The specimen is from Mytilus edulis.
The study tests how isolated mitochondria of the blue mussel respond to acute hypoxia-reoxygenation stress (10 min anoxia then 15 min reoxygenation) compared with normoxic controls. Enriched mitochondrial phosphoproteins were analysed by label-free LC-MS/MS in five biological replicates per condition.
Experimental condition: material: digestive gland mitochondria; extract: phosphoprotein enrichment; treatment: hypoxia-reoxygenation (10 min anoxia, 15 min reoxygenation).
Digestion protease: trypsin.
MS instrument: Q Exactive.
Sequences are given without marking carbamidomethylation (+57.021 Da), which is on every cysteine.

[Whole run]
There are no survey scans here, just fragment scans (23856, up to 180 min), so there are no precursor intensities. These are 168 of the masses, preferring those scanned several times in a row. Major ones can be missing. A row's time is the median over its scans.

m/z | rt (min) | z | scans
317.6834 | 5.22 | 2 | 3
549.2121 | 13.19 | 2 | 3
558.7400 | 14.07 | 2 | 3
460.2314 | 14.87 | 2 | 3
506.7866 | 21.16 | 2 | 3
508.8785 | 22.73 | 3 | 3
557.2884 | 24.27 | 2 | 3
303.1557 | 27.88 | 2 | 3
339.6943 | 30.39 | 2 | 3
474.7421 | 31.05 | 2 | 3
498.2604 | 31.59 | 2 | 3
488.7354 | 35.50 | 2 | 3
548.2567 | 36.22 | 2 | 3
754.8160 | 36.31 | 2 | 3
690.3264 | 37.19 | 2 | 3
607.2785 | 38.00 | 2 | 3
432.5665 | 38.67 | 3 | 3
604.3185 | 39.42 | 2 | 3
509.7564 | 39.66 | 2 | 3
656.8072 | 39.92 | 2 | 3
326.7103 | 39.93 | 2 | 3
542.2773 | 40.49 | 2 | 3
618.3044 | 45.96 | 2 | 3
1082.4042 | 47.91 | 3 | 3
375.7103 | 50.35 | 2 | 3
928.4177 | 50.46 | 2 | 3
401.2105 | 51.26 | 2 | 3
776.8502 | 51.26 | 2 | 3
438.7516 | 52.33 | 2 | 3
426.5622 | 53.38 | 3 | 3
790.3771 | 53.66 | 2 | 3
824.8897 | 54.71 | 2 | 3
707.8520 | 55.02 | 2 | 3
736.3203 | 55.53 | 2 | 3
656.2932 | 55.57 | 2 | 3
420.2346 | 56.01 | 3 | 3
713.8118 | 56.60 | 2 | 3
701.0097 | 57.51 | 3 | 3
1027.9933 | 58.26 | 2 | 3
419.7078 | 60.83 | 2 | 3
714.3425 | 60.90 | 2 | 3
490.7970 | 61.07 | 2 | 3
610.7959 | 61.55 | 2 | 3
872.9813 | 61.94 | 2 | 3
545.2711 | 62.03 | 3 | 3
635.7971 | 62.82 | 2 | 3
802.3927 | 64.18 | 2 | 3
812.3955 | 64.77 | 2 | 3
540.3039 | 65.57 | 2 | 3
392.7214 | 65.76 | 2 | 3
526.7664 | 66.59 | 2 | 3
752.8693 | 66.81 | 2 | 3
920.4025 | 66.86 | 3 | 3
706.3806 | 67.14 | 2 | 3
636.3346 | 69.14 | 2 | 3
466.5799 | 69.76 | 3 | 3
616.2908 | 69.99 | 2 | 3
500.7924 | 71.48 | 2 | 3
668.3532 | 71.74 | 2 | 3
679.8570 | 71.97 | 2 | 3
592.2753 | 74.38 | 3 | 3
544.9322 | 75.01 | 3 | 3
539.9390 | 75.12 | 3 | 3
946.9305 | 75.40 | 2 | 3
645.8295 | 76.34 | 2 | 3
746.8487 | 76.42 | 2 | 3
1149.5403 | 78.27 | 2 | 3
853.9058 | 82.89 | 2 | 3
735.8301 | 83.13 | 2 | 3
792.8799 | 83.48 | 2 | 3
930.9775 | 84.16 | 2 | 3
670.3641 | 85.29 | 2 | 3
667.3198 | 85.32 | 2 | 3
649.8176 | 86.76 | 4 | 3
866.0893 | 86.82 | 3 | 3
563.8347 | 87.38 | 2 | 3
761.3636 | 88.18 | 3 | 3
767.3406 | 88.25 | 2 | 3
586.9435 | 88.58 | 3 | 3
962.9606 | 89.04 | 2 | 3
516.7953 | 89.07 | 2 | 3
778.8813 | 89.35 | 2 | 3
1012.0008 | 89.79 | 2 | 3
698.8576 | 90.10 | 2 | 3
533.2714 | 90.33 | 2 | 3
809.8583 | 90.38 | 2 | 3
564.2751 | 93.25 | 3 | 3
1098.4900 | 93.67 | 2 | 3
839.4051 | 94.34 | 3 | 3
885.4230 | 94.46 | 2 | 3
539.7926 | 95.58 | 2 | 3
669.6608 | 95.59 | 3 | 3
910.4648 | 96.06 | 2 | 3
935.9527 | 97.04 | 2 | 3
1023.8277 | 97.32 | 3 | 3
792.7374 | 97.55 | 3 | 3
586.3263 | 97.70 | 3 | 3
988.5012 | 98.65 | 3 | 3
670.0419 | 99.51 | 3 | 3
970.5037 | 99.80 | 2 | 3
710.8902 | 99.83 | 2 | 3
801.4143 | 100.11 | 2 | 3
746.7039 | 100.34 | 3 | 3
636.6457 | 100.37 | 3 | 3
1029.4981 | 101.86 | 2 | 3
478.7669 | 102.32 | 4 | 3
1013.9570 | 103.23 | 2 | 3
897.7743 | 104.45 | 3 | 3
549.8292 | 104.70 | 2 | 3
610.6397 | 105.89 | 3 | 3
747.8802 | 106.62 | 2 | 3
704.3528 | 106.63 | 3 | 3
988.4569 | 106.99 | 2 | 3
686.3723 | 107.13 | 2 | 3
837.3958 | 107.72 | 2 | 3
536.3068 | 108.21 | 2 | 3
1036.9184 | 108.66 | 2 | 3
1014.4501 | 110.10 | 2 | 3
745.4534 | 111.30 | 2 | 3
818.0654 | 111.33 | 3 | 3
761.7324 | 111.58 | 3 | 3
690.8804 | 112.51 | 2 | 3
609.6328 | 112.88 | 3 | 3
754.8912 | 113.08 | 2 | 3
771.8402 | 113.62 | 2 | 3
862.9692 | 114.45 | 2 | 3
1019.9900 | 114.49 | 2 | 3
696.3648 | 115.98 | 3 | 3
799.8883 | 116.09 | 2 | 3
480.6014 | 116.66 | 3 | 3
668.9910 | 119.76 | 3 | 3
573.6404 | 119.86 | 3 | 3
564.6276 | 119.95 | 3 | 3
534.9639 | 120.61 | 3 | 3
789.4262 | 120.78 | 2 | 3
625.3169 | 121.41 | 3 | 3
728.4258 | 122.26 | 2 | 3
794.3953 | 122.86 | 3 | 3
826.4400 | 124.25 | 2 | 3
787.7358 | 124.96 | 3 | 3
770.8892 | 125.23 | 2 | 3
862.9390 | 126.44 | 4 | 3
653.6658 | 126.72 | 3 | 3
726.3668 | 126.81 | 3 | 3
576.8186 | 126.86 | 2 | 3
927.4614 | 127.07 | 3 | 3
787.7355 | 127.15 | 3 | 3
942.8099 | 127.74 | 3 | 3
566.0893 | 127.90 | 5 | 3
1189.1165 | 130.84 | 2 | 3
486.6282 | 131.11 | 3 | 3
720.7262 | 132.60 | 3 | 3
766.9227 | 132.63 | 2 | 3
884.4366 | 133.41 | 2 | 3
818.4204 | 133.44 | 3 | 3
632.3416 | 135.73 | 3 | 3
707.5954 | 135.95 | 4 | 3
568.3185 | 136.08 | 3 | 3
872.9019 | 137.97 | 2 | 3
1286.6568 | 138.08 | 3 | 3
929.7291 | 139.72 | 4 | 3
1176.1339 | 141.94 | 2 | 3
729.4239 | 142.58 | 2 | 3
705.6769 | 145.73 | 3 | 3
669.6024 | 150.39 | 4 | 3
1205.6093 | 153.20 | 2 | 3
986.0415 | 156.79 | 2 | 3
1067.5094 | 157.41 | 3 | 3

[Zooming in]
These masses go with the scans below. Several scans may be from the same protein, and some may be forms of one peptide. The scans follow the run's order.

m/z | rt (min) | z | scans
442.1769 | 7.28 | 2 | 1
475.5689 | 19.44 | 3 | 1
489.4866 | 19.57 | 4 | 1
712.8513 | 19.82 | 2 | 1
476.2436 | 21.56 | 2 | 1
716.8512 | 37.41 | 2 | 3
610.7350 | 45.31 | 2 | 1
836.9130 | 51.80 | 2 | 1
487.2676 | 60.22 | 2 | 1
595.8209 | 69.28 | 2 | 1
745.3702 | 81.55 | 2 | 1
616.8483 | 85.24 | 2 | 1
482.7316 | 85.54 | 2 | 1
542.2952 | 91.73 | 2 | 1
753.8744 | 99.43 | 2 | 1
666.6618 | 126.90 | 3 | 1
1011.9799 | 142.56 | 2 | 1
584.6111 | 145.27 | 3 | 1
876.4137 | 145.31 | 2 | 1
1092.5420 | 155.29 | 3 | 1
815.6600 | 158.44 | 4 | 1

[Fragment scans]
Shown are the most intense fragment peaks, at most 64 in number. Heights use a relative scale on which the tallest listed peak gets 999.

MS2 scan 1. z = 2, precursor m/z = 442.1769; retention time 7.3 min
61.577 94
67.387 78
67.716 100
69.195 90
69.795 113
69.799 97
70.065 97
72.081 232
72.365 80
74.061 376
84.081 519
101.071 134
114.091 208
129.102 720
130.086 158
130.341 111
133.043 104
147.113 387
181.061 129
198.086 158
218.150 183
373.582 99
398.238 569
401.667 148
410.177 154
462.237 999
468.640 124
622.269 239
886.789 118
First choice: M[+15.9949]NCPM[+15.9949]AK - near certain, 99%
Identified fragments: 462.237 y4, 129.102 y1-H2O, 398.238 y4-CH4SO, 84.081 Imm-K-NH3, 147.113 y1, 622.269 y5, 218.150 y2, 130.086 y1-NH3, 198.086 b2-CH4SO, 410.177 prec-CH4SO++, 133.043 Imm-C(cam), 70.065 Imm-P

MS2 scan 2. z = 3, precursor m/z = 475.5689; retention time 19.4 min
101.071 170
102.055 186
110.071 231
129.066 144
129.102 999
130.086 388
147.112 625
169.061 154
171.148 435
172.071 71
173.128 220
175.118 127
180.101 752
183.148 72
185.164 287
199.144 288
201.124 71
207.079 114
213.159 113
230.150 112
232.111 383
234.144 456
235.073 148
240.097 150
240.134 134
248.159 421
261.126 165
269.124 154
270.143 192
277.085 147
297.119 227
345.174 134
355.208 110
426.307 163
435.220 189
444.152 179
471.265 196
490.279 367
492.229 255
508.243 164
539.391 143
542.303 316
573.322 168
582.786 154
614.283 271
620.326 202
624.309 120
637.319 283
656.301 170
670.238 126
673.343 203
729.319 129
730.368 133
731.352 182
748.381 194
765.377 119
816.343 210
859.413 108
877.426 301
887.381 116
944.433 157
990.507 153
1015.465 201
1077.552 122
First choice: IM[+15.9949]SSLEQKEESK - near certain, 99%
Identified fragments: 129.102 y1-H2O, 147.112 y1, 234.144 y2, 130.086 y1-NH3, 877.426 y7, 492.229 y4, 620.326 y5, 748.381 y6, 102.055 Imm-E, 731.352 y6-NH3, 101.071 Imm-Q, 656.301 y11++, 261.126 b2, 582.786 y10++, 990.507 y8, 345.174 y3-H2O, 730.368 y6-H2O, 624.309 y11-CH4SO++, 859.413 y7-H2O
Likely co-fragmented peptide: KVVVIASDGSDHAK, 3+, precursor 475.93. Ions: 355.208 y3, 426.307 b4, 539.391 b5, 614.283 y6, 816.343 y8, 887.381 y9

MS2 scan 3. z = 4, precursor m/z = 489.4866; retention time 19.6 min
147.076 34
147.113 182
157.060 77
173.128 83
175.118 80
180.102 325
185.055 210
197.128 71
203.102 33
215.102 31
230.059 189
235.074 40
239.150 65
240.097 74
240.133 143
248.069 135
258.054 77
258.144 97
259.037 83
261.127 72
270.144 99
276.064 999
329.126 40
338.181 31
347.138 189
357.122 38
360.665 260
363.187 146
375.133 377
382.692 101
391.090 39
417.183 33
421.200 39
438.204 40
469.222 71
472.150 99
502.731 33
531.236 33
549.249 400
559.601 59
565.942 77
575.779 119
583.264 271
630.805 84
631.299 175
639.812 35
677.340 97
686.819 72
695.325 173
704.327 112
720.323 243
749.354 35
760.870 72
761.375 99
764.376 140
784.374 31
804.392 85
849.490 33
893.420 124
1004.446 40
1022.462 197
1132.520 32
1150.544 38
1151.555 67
Against scan 2, this peptide measures about 530.23 Da heavier. Recurring here: that scan's b2 and y1. Shifted by that mass: that scan's y2 to 764.376 (y7 here), y4 to 1022.462 (y9 here), y5 to 1150.544 (y10 here).
First choice: IM[+15.9949]SSLEQKEESKGESEK - near certain, 99%
Identified fragments: 549.249 y5, 1022.462 y9, 147.113 y1, 631.299 y11-NH3++, 695.325 b12-NH3++, 363.187 y3, 764.376 y7, 893.420 y8, 575.779 y10++, 704.327 y12++, 382.692 y7++, 761.375 y13++ iso1, 258.144 y2-H2O, 677.340 y6, 804.392 y14++, 630.805 y11-H2O++, 261.127 b2, 760.870 y13++, 197.128 b2-CH4SO, 438.204 y8-H2O++, 1004.446 y9-H2O, 1150.544 y10, 639.812 y11++, 417.183 b4-H2O, 531.236 y5-H2O, 502.731 y9-H2O++

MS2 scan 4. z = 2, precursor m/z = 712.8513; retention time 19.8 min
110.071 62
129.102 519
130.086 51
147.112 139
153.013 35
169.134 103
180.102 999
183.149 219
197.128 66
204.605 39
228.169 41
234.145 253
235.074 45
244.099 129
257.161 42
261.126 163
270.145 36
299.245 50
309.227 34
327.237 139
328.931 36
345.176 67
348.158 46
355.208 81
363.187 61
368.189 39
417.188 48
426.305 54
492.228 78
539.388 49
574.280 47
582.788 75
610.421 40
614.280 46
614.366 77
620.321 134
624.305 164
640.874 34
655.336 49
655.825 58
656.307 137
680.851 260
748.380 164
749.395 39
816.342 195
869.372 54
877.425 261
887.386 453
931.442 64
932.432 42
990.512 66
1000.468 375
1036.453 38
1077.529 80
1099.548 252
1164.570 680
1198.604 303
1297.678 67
The same neutral mass as scan 2, at another charge and at about the same time. Shared peaks include scan 2's y2, y4, y5, y6, y7, y8, y10++ and y11++.
First choice: IM[+15.9949]SSLEQKEESK - near certain, 99%
Identified fragments: 1164.570 y10, 129.102 y1-H2O, 877.425 y7, 680.851 prec-CH4SO++, 234.145 y2, 748.380 y6, 624.305 y11-CH4SO++, 261.126 b2, 147.112 y1, 656.307 y11++, 620.321 y5, 1077.529 y9, 492.228 y4, 582.788 y10++, 345.176 y3-H2O, 990.512 y8, 197.128 b2-CH4SO, 363.187 y3, 130.086 y1-NH3, 574.280 y10-NH3++, 348.158 b3
Likely co-fragmented peptide: KVVVIASDGSDHAK, 2+, precursor 713.39. Ions: 228.169 b2, 327.237 b3, 355.208 y3, 426.305 b4, 539.388 b5, 816.342 y8, 887.386 y9, 1000.468 y10, 1198.604 y12, 1297.678 y13

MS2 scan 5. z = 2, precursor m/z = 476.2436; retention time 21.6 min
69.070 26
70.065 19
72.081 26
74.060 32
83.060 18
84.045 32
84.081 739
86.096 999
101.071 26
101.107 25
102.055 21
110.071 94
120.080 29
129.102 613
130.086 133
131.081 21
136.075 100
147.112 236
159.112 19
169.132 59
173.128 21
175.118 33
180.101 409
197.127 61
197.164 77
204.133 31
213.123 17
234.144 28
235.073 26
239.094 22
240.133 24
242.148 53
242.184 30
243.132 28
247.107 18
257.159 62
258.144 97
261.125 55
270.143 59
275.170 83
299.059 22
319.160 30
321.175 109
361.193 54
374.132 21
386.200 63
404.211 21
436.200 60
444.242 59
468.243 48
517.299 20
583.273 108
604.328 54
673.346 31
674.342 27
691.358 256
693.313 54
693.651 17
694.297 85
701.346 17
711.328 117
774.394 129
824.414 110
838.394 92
Relative to scan 2, the neutral mass is about 473.21 Da lighter. The peaks in common include scan 2's b2 and y1. Moved by the same mass: that scan's y6 to 275.170 (y2 here), y7 to 404.211 (y3 here), y8 to 517.299 (y4 here).
First choice: IM[+15.9949]SSLEQK - near certain, 99%
Identified fragments: 86.096 Imm-L/I, 84.081 Imm-K-NH3, 129.102 y1-H2O, 691.358 y6, 147.112 y1, 130.086 y1-NH3, 774.394 y7-CH4SO, 258.144 y2-NH3, 838.394 y7, 275.170 y2, 386.200 y3-H2O, 257.159 y2-H2O, 197.127 b2-CH4SO, 444.242 prec-CH4SO++, 261.125 b2, 604.328 y5, 84.045 Imm-E-H2O, 673.346 y6-H2O, 101.071 Imm-Q, 101.107 Imm-K, 102.055 Imm-E, 404.211 y3, 517.299 y4
Likely co-fragmented peptide: KLQFDSSK, 2+, precursor 476.76. Ions: 234.144 y2, 242.184 b2, 321.175 y3, 436.200 y4, 583.273 y5, 711.328 y6, 824.414 y7

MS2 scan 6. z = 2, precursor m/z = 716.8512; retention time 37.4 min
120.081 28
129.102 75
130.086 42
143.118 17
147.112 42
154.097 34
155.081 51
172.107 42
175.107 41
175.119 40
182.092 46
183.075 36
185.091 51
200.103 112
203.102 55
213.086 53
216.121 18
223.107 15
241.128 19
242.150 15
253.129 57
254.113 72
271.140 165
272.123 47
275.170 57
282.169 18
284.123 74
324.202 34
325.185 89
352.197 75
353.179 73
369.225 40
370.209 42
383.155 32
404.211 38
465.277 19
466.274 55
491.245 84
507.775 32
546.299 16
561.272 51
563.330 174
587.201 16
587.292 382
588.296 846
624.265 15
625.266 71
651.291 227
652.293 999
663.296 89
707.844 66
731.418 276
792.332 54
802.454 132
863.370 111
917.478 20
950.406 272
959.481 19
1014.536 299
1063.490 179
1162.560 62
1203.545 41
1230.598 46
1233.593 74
First choice: TTSEPDAPAPPPPR - very likely, 90%
Identified fragments: 1014.536 y10, 731.418 y7, 563.330 y5, 802.454 y8, 352.197 y3-NH3, 284.123 internal-PDA, 707.844 prec-H2O++, 466.274 y4, 203.102 b2, 185.091 b2-H2O, 272.123 b3-H2O, 1230.598 y12, 175.107 a2, 369.225 y3, 175.119 y1, 507.775 y10++, 917.478 y9, 546.299 y5-NH3

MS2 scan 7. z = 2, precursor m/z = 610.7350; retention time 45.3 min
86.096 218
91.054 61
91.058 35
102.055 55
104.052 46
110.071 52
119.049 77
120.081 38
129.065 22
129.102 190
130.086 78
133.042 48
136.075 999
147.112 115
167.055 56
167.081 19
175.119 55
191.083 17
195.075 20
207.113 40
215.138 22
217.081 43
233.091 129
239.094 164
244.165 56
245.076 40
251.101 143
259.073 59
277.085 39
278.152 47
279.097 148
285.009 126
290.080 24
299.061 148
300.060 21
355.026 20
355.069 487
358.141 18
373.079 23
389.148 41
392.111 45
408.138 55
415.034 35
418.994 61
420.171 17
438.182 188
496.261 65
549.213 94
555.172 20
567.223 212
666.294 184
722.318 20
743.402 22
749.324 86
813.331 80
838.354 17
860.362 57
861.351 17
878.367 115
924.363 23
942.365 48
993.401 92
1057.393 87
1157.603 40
First choice: YDEM[+15.9949]VECMK - near certain, 99%
Identified fragments: 136.075 Imm-Y, 567.223 y4, 129.102 y1-H2O, 438.182 y3, 666.294 y5, 279.097 b2, 251.101 a2, 147.112 y1, 878.367 y7-CH4SO, 549.213 y4-H2O, 993.401 y8-CH4SO, 1057.393 y8, 749.324 y6-CH4SO, 813.331 y6, 130.086 y1-NH3, 259.073 internal-EM[+15.9949]-H2O, 408.138 b3, 102.055 Imm-E, 942.365 y7, 133.042 Imm-C(cam), 278.152 y2, 104.052 Imm-M, 392.111 internal-DEM[+15.9949], 217.081 internal-DE-CO, 389.148 internal-VEC, 245.076 internal-DE, 277.085 internal-EM[+15.9949], 290.080 internal-EC, 924.363 y7-H2O, 555.172 b4, 420.171 y3-H2O

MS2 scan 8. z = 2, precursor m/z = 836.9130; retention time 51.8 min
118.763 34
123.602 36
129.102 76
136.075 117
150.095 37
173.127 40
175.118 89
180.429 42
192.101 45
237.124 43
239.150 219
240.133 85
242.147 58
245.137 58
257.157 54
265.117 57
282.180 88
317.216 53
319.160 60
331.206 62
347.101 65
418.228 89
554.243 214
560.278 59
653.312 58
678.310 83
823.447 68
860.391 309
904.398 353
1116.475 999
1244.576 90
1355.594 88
First choice: VSIQKPDGEEEEVGR with an M+1 precursor - very likely, 90%
Identified fragments: 1116.475 y10, 904.398 y8, 1244.576 y11, 175.118 y1, 1355.594 y12-NH3, 282.180 b3-H2O, 678.310 y12-NH3++, 331.206 y3, 242.147 internal-IQ

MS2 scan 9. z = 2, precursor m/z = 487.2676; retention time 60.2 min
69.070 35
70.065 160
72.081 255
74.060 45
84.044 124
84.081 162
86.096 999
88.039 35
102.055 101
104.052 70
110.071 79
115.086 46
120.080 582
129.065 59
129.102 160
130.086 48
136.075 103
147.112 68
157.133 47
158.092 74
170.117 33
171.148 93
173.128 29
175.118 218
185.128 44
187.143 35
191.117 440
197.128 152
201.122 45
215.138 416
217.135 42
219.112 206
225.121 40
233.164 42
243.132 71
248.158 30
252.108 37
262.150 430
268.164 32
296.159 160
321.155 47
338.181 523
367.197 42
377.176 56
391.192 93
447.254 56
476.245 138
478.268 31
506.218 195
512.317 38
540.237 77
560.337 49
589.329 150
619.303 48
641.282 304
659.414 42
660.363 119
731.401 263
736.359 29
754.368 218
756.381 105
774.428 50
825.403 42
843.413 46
First choice: EIAAIVDSR - near certain, 99%
Identified fragments: 86.096 Imm-L/I, 262.150 y2, 215.138 a2, 731.401 y7, 72.081 Imm-V, 175.118 y1, 296.159 b3-H2O, 589.329 y5, 476.245 y4, 84.044 Imm-E-H2O, 660.363 y6, 102.055 a1, 158.092 y1-NH3, 243.132 b2, 377.176 y3, 157.133 internal-IA-CO, 185.128 internal-IA, 367.197 b4-H2O, 225.121 b2-H2O, 88.039 Imm-D
Likely co-fragmented peptide: IRELEDSLDSER, 3+, precursor 487.91. Ions: 391.192 y3, 506.218 y4, 512.317 b4, 619.303 y5, 756.381 b6, 843.413 b7

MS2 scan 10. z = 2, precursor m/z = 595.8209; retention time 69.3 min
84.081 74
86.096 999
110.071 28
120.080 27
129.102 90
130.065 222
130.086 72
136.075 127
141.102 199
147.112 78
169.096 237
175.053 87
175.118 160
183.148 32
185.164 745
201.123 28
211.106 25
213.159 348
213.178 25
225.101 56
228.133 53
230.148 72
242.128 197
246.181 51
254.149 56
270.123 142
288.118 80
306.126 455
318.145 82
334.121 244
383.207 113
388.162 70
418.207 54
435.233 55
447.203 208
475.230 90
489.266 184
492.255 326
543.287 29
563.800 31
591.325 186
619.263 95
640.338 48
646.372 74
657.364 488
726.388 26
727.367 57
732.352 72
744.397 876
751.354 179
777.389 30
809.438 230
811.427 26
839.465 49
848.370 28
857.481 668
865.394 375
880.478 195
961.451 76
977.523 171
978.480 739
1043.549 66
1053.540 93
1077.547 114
First choice: IVLNCVGPYR - near certain, 99%
Identified fragments: 86.096 Imm-L/I, 185.164 a2, 978.480 y8, 865.394 y7, 213.159 b2, 492.255 y4, 591.325 y5, 751.354 y6, 175.118 y1, 136.075 Imm-Y, 1077.547 y9, 475.230 y4-NH3, 318.145 internal-GPY, 961.451 y8-NH3, 388.162 internal-LNC, 254.149 internal-VGP, 435.233 y3, 418.207 y3-NH3, 228.133 internal-LN, 848.370 y7-NH3
Likely co-fragmented peptide: M[+15.9949]WLSPNGTIR, 2+, precursor 595.80. Ions: 334.121 b2, 447.203 b3, 657.364 y6, 744.397 y7, 857.481 y8

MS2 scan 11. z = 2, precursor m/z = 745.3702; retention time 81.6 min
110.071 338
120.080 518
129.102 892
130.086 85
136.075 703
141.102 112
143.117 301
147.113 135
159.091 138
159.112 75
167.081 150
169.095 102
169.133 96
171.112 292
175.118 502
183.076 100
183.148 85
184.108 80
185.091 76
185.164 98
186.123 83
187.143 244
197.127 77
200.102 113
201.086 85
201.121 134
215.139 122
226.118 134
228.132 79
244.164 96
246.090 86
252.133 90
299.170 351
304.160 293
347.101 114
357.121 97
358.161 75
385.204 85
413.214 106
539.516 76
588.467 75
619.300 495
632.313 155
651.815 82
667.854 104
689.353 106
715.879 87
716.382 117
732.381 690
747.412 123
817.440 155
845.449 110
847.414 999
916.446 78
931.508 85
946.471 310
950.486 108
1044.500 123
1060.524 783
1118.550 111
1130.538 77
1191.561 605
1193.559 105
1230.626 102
First choice: VAQMNVDLSVEER - near certain, 99%
Identified fragments: 847.414 y7, 1060.524 y9, 732.381 y6, 1191.561 y10, 175.118 y1, 619.300 y5, 299.170 b3, 946.471 y8, 143.117 a2, 304.160 y2, 171.112 b2, 201.121 internal-LS, 200.102 internal-AQ, 246.090 internal-MN, 358.161 internal-VEE

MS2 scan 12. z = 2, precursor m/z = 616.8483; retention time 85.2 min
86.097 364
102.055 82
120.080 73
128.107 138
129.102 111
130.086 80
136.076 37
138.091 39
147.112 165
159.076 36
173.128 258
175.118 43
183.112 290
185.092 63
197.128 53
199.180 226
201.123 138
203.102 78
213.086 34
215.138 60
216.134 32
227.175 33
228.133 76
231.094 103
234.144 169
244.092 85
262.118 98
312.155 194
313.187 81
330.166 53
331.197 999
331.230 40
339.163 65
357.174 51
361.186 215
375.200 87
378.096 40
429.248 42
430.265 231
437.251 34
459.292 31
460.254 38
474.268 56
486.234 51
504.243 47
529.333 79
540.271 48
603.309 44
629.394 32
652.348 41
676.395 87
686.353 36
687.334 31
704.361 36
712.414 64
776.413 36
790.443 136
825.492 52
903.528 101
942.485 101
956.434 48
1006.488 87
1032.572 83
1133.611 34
First choice: VTELNFVVPSK - near certain, 99%
Identified fragments: 331.197 y3, 86.097 Imm-L/I, 183.112 b2-H2O, 173.128 a2, 430.265 y4, 361.186 internal-NFV, 312.155 b3-H2O, 234.144 y2, 147.112 y1, 201.123 b2, 790.443 y7, 129.102 y1-H2O, 903.528 y8, 262.118 internal-NF, 375.200 internal-LNF, 676.395 y6, 1032.572 y9, 102.055 Imm-E, 313.187 y3-H2O, 130.086 y1-NH3, 529.333 y5, 228.133 internal-LN, 120.080 Imm-F, 339.163 internal-ELN-H2O, 185.092 internal-PS, 474.268 internal-LNFV, 197.128 internal-VP, 330.166 b3, 357.174 internal-ELN, 540.271 b5-NH3, 504.243 internal-ELNF, 460.254 internal-NFVV, 704.361 b6, 686.353 b6-H2O, 1133.611 y10, 216.134 y2-H2O, 687.334 b6-NH3
Likely co-fragmented peptide: LIDDM[+15.9949]VAQALK, 2+, precursor 616.83. Ions: 227.175 b2, 331.230 y3, 459.292 y4, 629.394 y6, 1006.488 y9

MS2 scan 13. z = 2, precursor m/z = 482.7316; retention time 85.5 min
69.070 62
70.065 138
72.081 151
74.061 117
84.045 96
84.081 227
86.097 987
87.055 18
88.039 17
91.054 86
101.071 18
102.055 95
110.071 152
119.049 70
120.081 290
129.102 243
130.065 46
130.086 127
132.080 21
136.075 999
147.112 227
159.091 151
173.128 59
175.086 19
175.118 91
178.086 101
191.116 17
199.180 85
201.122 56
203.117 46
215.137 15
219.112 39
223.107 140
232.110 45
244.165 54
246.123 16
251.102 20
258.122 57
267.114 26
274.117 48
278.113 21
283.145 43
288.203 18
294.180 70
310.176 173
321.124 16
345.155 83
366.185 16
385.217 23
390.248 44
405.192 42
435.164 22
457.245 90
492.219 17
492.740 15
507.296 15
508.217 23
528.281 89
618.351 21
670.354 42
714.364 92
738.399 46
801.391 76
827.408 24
First choice: YSWAFYK - near certain, 99%
Identified fragments: 136.075 Imm-Y, 120.081 Imm-F, 129.102 y1-H2O, 84.081 Imm-K-NH3, 147.112 y1, 310.176 y2, 159.091 Imm-W, 223.107 a2, 130.086 y1-NH3, 714.364 y5, 457.245 y3, 528.281 y4, 345.155 internal-SWA, 801.391 y6, 405.192 internal-WAF, 508.217 b4, 251.102 b2

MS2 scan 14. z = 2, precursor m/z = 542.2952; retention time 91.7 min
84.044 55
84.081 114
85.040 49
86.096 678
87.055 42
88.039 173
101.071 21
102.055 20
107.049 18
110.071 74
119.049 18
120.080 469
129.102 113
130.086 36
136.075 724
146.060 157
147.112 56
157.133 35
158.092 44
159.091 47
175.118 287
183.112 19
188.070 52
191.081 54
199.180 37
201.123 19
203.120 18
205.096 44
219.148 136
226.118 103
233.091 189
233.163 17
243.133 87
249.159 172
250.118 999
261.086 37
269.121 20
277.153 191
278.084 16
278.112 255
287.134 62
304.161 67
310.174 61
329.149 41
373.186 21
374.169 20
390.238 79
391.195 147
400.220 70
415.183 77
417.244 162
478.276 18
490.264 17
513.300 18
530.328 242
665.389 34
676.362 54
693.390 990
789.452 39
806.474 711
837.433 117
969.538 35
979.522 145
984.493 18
First choice: NYIYLLER - near certain, 99%
Identified fragments: 250.118 a2, 693.390 y5, 136.075 Imm-Y, 806.474 y6, 86.096 Imm-L/I, 175.118 y1, 278.112 b2, 530.328 y4, 277.153 internal-YI, 249.159 internal-YI-CO, 417.244 y3, 391.195 b3, 243.133 internal-LE, 390.238 internal-IYL, 400.220 y3-NH3, 304.161 y2, 287.134 y2-NH3, 84.044 Imm-E-H2O, 676.362 y5-NH3, 158.092 y1-NH3, 87.055 a1, 789.452 y6-NH3, 261.086 b2-NH3, 969.538 y7, 373.186 b3-H2O, 374.169 b3-NH3, 102.055 Imm-E, 513.300 y4-NH3

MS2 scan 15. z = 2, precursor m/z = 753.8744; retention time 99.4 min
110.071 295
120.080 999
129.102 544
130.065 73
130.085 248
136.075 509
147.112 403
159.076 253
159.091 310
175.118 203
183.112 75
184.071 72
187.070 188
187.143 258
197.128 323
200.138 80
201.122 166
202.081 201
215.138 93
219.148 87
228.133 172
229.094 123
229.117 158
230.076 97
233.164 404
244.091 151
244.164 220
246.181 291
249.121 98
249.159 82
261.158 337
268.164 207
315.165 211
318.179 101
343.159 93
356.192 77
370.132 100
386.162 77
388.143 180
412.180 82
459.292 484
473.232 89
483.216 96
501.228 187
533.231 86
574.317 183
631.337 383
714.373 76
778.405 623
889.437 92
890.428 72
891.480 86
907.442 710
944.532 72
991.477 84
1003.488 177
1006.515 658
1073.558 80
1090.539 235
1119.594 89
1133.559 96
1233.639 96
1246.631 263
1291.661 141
First choice: DASGGLVEFGN[+0.9840]NVVK - very likely, 90% or DASGGLVEFGNN[+0.9840]VVK - long shot, 5%
The site of the modification is ambiguous.
Identified fragments (best match): 120.080 Imm-F, 907.442 y8, 1006.515 y9, 778.405 y7, 129.102 y1-H2O, 459.292 y4, 147.112 y1, 631.337 y6, 246.181 y2, 159.076 a2, 130.085 y1-NH3, 315.165 internal-SGGL, 202.081 internal-SGG, 187.070 b2, 501.228 b6, 574.317 y5, 388.143 b5, 228.133 internal-GGL, 201.122 internal-VE-CO, 229.117 internal-VE, 370.132 b5-H2O, 230.076 internal-N[+0.9840]N, 483.216 b6-H2O, 1233.639 y12, 889.437 y8-H2O, 473.232 a6, 1119.594 y10, 386.162 internal-GN[+0.9840]NV, 184.071 internal-SGG-H2O, 890.428 y8-NH3

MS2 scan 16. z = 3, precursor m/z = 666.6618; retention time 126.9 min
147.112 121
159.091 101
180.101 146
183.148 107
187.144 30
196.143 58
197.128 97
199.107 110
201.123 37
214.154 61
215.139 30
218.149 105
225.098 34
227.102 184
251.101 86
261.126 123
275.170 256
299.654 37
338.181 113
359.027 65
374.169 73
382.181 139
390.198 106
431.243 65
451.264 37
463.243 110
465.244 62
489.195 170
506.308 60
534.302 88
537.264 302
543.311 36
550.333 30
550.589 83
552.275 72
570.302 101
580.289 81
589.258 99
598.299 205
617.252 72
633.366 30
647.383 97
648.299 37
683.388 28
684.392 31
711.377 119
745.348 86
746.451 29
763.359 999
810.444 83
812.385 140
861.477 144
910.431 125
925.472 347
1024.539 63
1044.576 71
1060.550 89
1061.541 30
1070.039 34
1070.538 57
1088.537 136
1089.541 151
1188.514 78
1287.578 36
First choice: IM[+15.9949]LSHLVDYFPEFDGAK - near certain, 99%
Identified fragments: 763.359 y7, 925.472 b8, 537.264 y5, 275.170 y3, 598.299 b5, 227.102 internal-PE, 489.195 internal-PEFD, 1089.541 b9 iso1, 861.477 b8-CH4SO, 382.181 y7++, 1088.537 b9, 910.431 y8, 261.126 b2, 147.112 y1, 711.377 b6, 338.181 internal-LSH, 463.243 b8++, 199.107 internal-PE-CO, 390.198 y4, 218.149 y2, 570.302 a5, 197.128 b2-CH4SO, 647.383 b6-CH4SO, 1060.550 a9, 534.302 b5-CH4SO, 745.348 y7-H2O, 810.444 b7, 580.289 b5-H2O, 1188.514 y10, 374.169 internal-FPE, 617.252 internal-PEFDGA, 1024.539 b9-CH4SO, 465.244 internal-HLVD, 1070.538 b9-H2O, 299.654 b5++, 201.123 y2-NH3, 648.299 y6-H2O, 451.264 internal-LSHL, 1287.578 y11, 225.098 internal-SH, 746.451 b7-CH4SO, 683.388 a6

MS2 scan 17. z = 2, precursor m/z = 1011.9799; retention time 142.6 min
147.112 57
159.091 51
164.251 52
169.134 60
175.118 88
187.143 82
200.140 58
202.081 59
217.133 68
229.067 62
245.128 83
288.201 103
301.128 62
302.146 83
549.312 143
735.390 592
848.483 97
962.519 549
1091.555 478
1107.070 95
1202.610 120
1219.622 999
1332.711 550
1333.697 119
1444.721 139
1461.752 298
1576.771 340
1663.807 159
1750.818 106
First choice: SANSSDEIQENIWNFLR - near certain, 99%
Identified fragments: 1219.622 y9, 735.390 y5, 1332.711 y10, 962.519 y7, 1091.555 y8, 1576.771 y12, 1461.752 y11, 1663.807 y13, 549.312 y4, 1444.721 y11-NH3, 1202.610 y9-NH3, 1750.818 y14, 288.201 y2, 848.483 y6, 175.118 y1, 245.128 a3, 301.128 internal-WN, 202.081 internal-NS, 159.091 Imm-W

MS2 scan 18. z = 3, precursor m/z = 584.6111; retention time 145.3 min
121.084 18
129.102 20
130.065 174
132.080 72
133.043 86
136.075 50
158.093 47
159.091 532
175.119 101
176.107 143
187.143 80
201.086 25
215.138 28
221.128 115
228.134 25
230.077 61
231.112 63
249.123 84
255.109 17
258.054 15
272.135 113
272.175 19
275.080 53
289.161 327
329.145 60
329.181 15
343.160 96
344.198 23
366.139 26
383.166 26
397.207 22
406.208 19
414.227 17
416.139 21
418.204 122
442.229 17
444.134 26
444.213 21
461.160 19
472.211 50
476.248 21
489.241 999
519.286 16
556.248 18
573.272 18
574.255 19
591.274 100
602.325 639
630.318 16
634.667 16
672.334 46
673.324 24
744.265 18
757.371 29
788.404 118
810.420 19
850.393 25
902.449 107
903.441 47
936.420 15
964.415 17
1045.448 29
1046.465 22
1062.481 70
First choice: FTINDVCNWLAENR - near certain, 99%
Identified fragments: 489.241 y4, 602.325 y5, 159.091 Imm-W, 289.161 y2, 418.204 y3, 788.404 y6, 221.128 a2, 272.135 y2-NH3, 902.449 y7, 175.119 y1, 591.274 b5, 343.160 internal-IND, 133.043 Imm-C(cam), 249.123 b2, 187.143 internal-TI-CO, 1062.481 y8, 231.112 b2-H2O, 230.077 internal-ND, 329.145 internal-NDV, 275.080 internal-CN, 472.211 y4-NH3, 158.093 y1-NH3, 672.334 b6-H2O, 1045.448 y8-NH3, 215.138 internal-TI, 201.086 internal-AE, 228.134 internal-IN, 673.324 b6-NH3, 344.198 b3-H2O, 476.248 b4, 574.255 b5-NH3, 461.160 internal-CNW, 964.415 b8, 442.229 internal-INDV, 936.420 a8, 329.181 internal-TIN

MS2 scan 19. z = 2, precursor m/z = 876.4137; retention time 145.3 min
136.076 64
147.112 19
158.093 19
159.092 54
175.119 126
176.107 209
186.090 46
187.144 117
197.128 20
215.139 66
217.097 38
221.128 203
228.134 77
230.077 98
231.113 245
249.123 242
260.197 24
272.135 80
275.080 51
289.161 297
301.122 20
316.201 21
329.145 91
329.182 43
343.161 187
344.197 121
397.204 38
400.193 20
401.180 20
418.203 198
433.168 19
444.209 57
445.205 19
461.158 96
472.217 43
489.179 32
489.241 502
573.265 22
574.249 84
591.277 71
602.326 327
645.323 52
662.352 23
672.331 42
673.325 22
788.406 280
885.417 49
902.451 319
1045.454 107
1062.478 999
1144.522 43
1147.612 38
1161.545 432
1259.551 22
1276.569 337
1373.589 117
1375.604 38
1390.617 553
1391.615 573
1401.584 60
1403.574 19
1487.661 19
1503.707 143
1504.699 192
Same neutral mass as scan 18, in a different charge state and at about the same time. The peaks in common include scan 18's y1, y2, y3, y4, y5, y6, y7 and y8.
First choice: FTINDVCNWLAENR - near certain, 99%
Identified fragments: 1062.478 y8, 1391.615 y11 iso1, 1390.617 y11, 489.241 y4, 1161.545 y9, 1276.569 y10, 602.326 y5, 902.451 y7, 289.161 y2, 788.406 y6, 231.113 b2-H2O, 249.123 b2, 221.128 a2, 418.203 y3, 1504.699 y12 iso1, 343.161 internal-IND, 1503.707 y12, 175.119 y1, 344.197 b3-H2O, 1373.589 y11-NH3, 187.144 internal-TI-CO, 1045.454 y8-NH3, 230.077 internal-ND, 461.158 internal-CNW, 329.145 internal-NDV, 574.249 b5-NH3, 272.135 y2-NH3, 228.134 internal-IN, 591.277 b5, 215.139 internal-TI, 444.209 internal-TIND, 159.092 Imm-W, 275.080 internal-CN, 885.417 y7-NH3, 329.182 internal-TIN, 1144.522 y9-NH3, 472.217 y4-NH3, 672.331 b6-H2O, 489.179 internal-NDVC, 573.265 b5-H2O, 1259.551 y10-NH3, 673.325 b6-NH3, 197.128 internal-TI-H2O, 400.193 y3-H2O, 401.180 y3-NH3, 158.093 y1-NH3

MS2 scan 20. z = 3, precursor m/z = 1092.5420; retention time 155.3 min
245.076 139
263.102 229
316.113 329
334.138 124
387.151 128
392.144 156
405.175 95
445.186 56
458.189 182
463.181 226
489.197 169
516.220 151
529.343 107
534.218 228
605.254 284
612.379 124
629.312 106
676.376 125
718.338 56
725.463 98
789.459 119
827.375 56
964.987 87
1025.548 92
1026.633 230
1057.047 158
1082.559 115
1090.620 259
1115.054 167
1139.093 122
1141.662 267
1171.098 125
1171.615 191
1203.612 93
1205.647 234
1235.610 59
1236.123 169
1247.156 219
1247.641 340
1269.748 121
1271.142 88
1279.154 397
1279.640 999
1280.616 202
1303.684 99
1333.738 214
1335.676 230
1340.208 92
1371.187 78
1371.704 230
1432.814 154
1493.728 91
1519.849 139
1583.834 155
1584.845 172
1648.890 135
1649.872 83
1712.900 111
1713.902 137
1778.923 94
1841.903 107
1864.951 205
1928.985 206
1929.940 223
First choice: AAFDEAISELDALSEESYKDSTLIM[+15.9949]QLLR with an M+1 precursor - near certain, 99%
Identified fragments: 1279.154 y22++, 316.113 internal-DEA, 605.254 b6, 1090.620 y9, 1205.647 y10, 1026.633 y9-CH4SO, 1335.676 y23++, 534.218 b5, 463.181 internal-AFDE, 1333.738 y11, 1928.985 y16, 1864.951 y16-CH4SO, 1584.845 y13 iso1, 1236.123 y21++ iso1, 1057.047 y18++, 392.144 internal-FDE, 1583.834 y13, 1432.814 y12-CH4SO, 1519.849 y13-CH4SO, 1713.902 y14 iso1, 1648.890 y14-CH4SO, 676.376 y5, 1171.098 y20++, 612.379 y5-CH4SO, 334.138 internal-AFD, 1139.093 y20-CH4SO++, 1269.748 y11-CH4SO, 789.459 y6, 1712.900 y14, 529.343 y4, 1841.903 y15, 1303.684 y23-CH4SO++, 725.463 y6-CH4SO, 405.175 b4, 1203.612 y21-CH4SO++, 964.987 y16++, 1371.187 y24++, 1235.610 y21++, 718.338 b7

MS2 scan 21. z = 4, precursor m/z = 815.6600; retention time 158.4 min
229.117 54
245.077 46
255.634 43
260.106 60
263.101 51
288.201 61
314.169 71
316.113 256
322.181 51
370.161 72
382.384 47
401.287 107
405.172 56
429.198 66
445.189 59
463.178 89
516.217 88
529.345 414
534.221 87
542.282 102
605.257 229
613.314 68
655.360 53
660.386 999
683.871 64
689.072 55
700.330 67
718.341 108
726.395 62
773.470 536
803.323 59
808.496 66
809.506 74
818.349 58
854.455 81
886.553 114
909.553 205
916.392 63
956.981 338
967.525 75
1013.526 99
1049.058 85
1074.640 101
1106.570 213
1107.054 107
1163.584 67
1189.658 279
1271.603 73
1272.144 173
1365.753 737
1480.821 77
First choice: AAFDEAISELDALSEESYKDSTLIMQLLR with an M+1 precursor - near certain, 99%
Identified fragments: 660.386 y5, 773.470 y6, 529.345 y4, 956.981 y16++, 1189.658 y10, 316.113 internal-DEA, 605.257 b6, 1106.570 y19++, 886.553 y7, 718.341 b7, 401.287 y3, 1074.640 y9, 1013.526 y17++, 534.221 b5, 1049.058 y18++, 1480.821 y12, 314.169 internal-EAI, 700.330 b7-H2O, 429.198 internal-DEAI, 288.201 y2, 260.106 internal-MQ, 445.189 internal-SELD, 405.172 b4, 229.117 internal-LD, 263.101 internal-FD, 322.181 y5-NH3++, 245.077 internal-DE

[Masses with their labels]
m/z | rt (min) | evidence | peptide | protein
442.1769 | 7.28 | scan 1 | M[+15.9949]NCPM[+15.9949]AK | SAM domain-containing protein (A0A8S3PYR3)
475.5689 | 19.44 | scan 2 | IM[+15.9949]SSLEQKEESK | 14-3-3 protein epsilon (A0A8S3UF93)
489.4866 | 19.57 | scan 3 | IM[+15.9949]SSLEQKEESKGESEK | 14-3-3 protein epsilon (A0A8S3UF93)
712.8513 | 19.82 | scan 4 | IM[+15.9949]SSLEQKEESK | 14-3-3 protein epsilon (A0A8S3UF93)
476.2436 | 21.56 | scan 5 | IM[+15.9949]SSLEQK | 14-3-3 protein epsilon (A0A8S3UF93)
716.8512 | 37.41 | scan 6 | TTSEPDAPAPPPPR | SAM domain-containing protein (A0A8S3PYR3)
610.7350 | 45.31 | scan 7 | YDEM[+15.9949]VECMK | 14-3-3 protein epsilon (A0A8S3UF93)
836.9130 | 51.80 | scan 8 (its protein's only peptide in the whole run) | VSIQKPDGEEEEVGR with an M+1 precursor | PRKAR (A0A8S3T1H3) (rests on one peptide)
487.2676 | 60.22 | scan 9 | EIAAIVDSR | TSPAN18 (A0A8S3RHJ7)
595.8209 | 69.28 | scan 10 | IVLNCVGPYR | Saccharopine dehydrogenase-like oxidoreductase (A0A8S3TPZ8)
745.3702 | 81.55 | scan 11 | VAQMNVDLSVEER | 14-3-3 protein epsilon (A0A8S3UF93)
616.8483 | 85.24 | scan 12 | VTELNFVVPSK | Uncharacterized protein (A0A8S3PP26)
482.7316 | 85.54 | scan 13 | YSWAFYK | TSPAN18 (A0A8S3RHJ7)
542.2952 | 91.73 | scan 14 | NYIYLLER | MRPS22 (A0A8S3U5S4)
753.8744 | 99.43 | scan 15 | DASGGLVEFGN[+0.9840]NVVK (site uncertain) | Uncharacterized protein (A0A8S3PP26)
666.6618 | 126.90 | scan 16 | IM[+15.9949]LSHLVDYFPEFDGAK | Guanine nucleotide-binding protein subunit alpha (A0A8S3S5V7)
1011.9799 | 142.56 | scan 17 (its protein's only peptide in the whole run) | SANSSDEIQENIWNFLR | SEC31 (A0A8S3TJB1) (rests on one peptide)
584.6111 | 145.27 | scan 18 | FTINDVCNWLAENR | SAM domain-containing protein (A0A8S3PYR3)
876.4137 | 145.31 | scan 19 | FTINDVCNWLAENR | SAM domain-containing protein (A0A8S3PYR3)
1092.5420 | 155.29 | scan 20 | AAFDEAISELDALSEESYKDSTLIM[+15.9949]QLLR with an M+1 precursor | 14-3-3 protein epsilon (A0A8S3UF93)
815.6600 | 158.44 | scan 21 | AAFDEAISELDALSEESYKDSTLIMQLLR with an M+1 precursor | 14-3-3 protein epsilon (A0A8S3UF93)

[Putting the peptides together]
- Scans 1, 6, 18 and 19: 3 peptides of SAM domain-containing protein (MEDL_4681, A0A8S3PYR3). These scans cover residues 14-27, 56-62 and 314-327 of its 441 residues.
- Scans 2, 3, 4, 5, 7, 11, 20 and 21: 6 peptides of 14-3-3 protein epsilon (MEDL_53474, A0A8S3UF93). These scans cover residues 20-28, 30-42, 62-78 and 197-225 of its 256 residues.
- Scans 9 and 13: 2 peptides of TSPAN18 (MEDL_21628, A0A8S3RHJ7). These scans cover residues 102-110 and 226-232 of its 352 residues.
- Scans 12 and 15: 2 peptides of Uncharacterized protein (MEDL_39, A0A8S3PP26). These scans cover residues 40-54 and 673-683 of its 898 residues.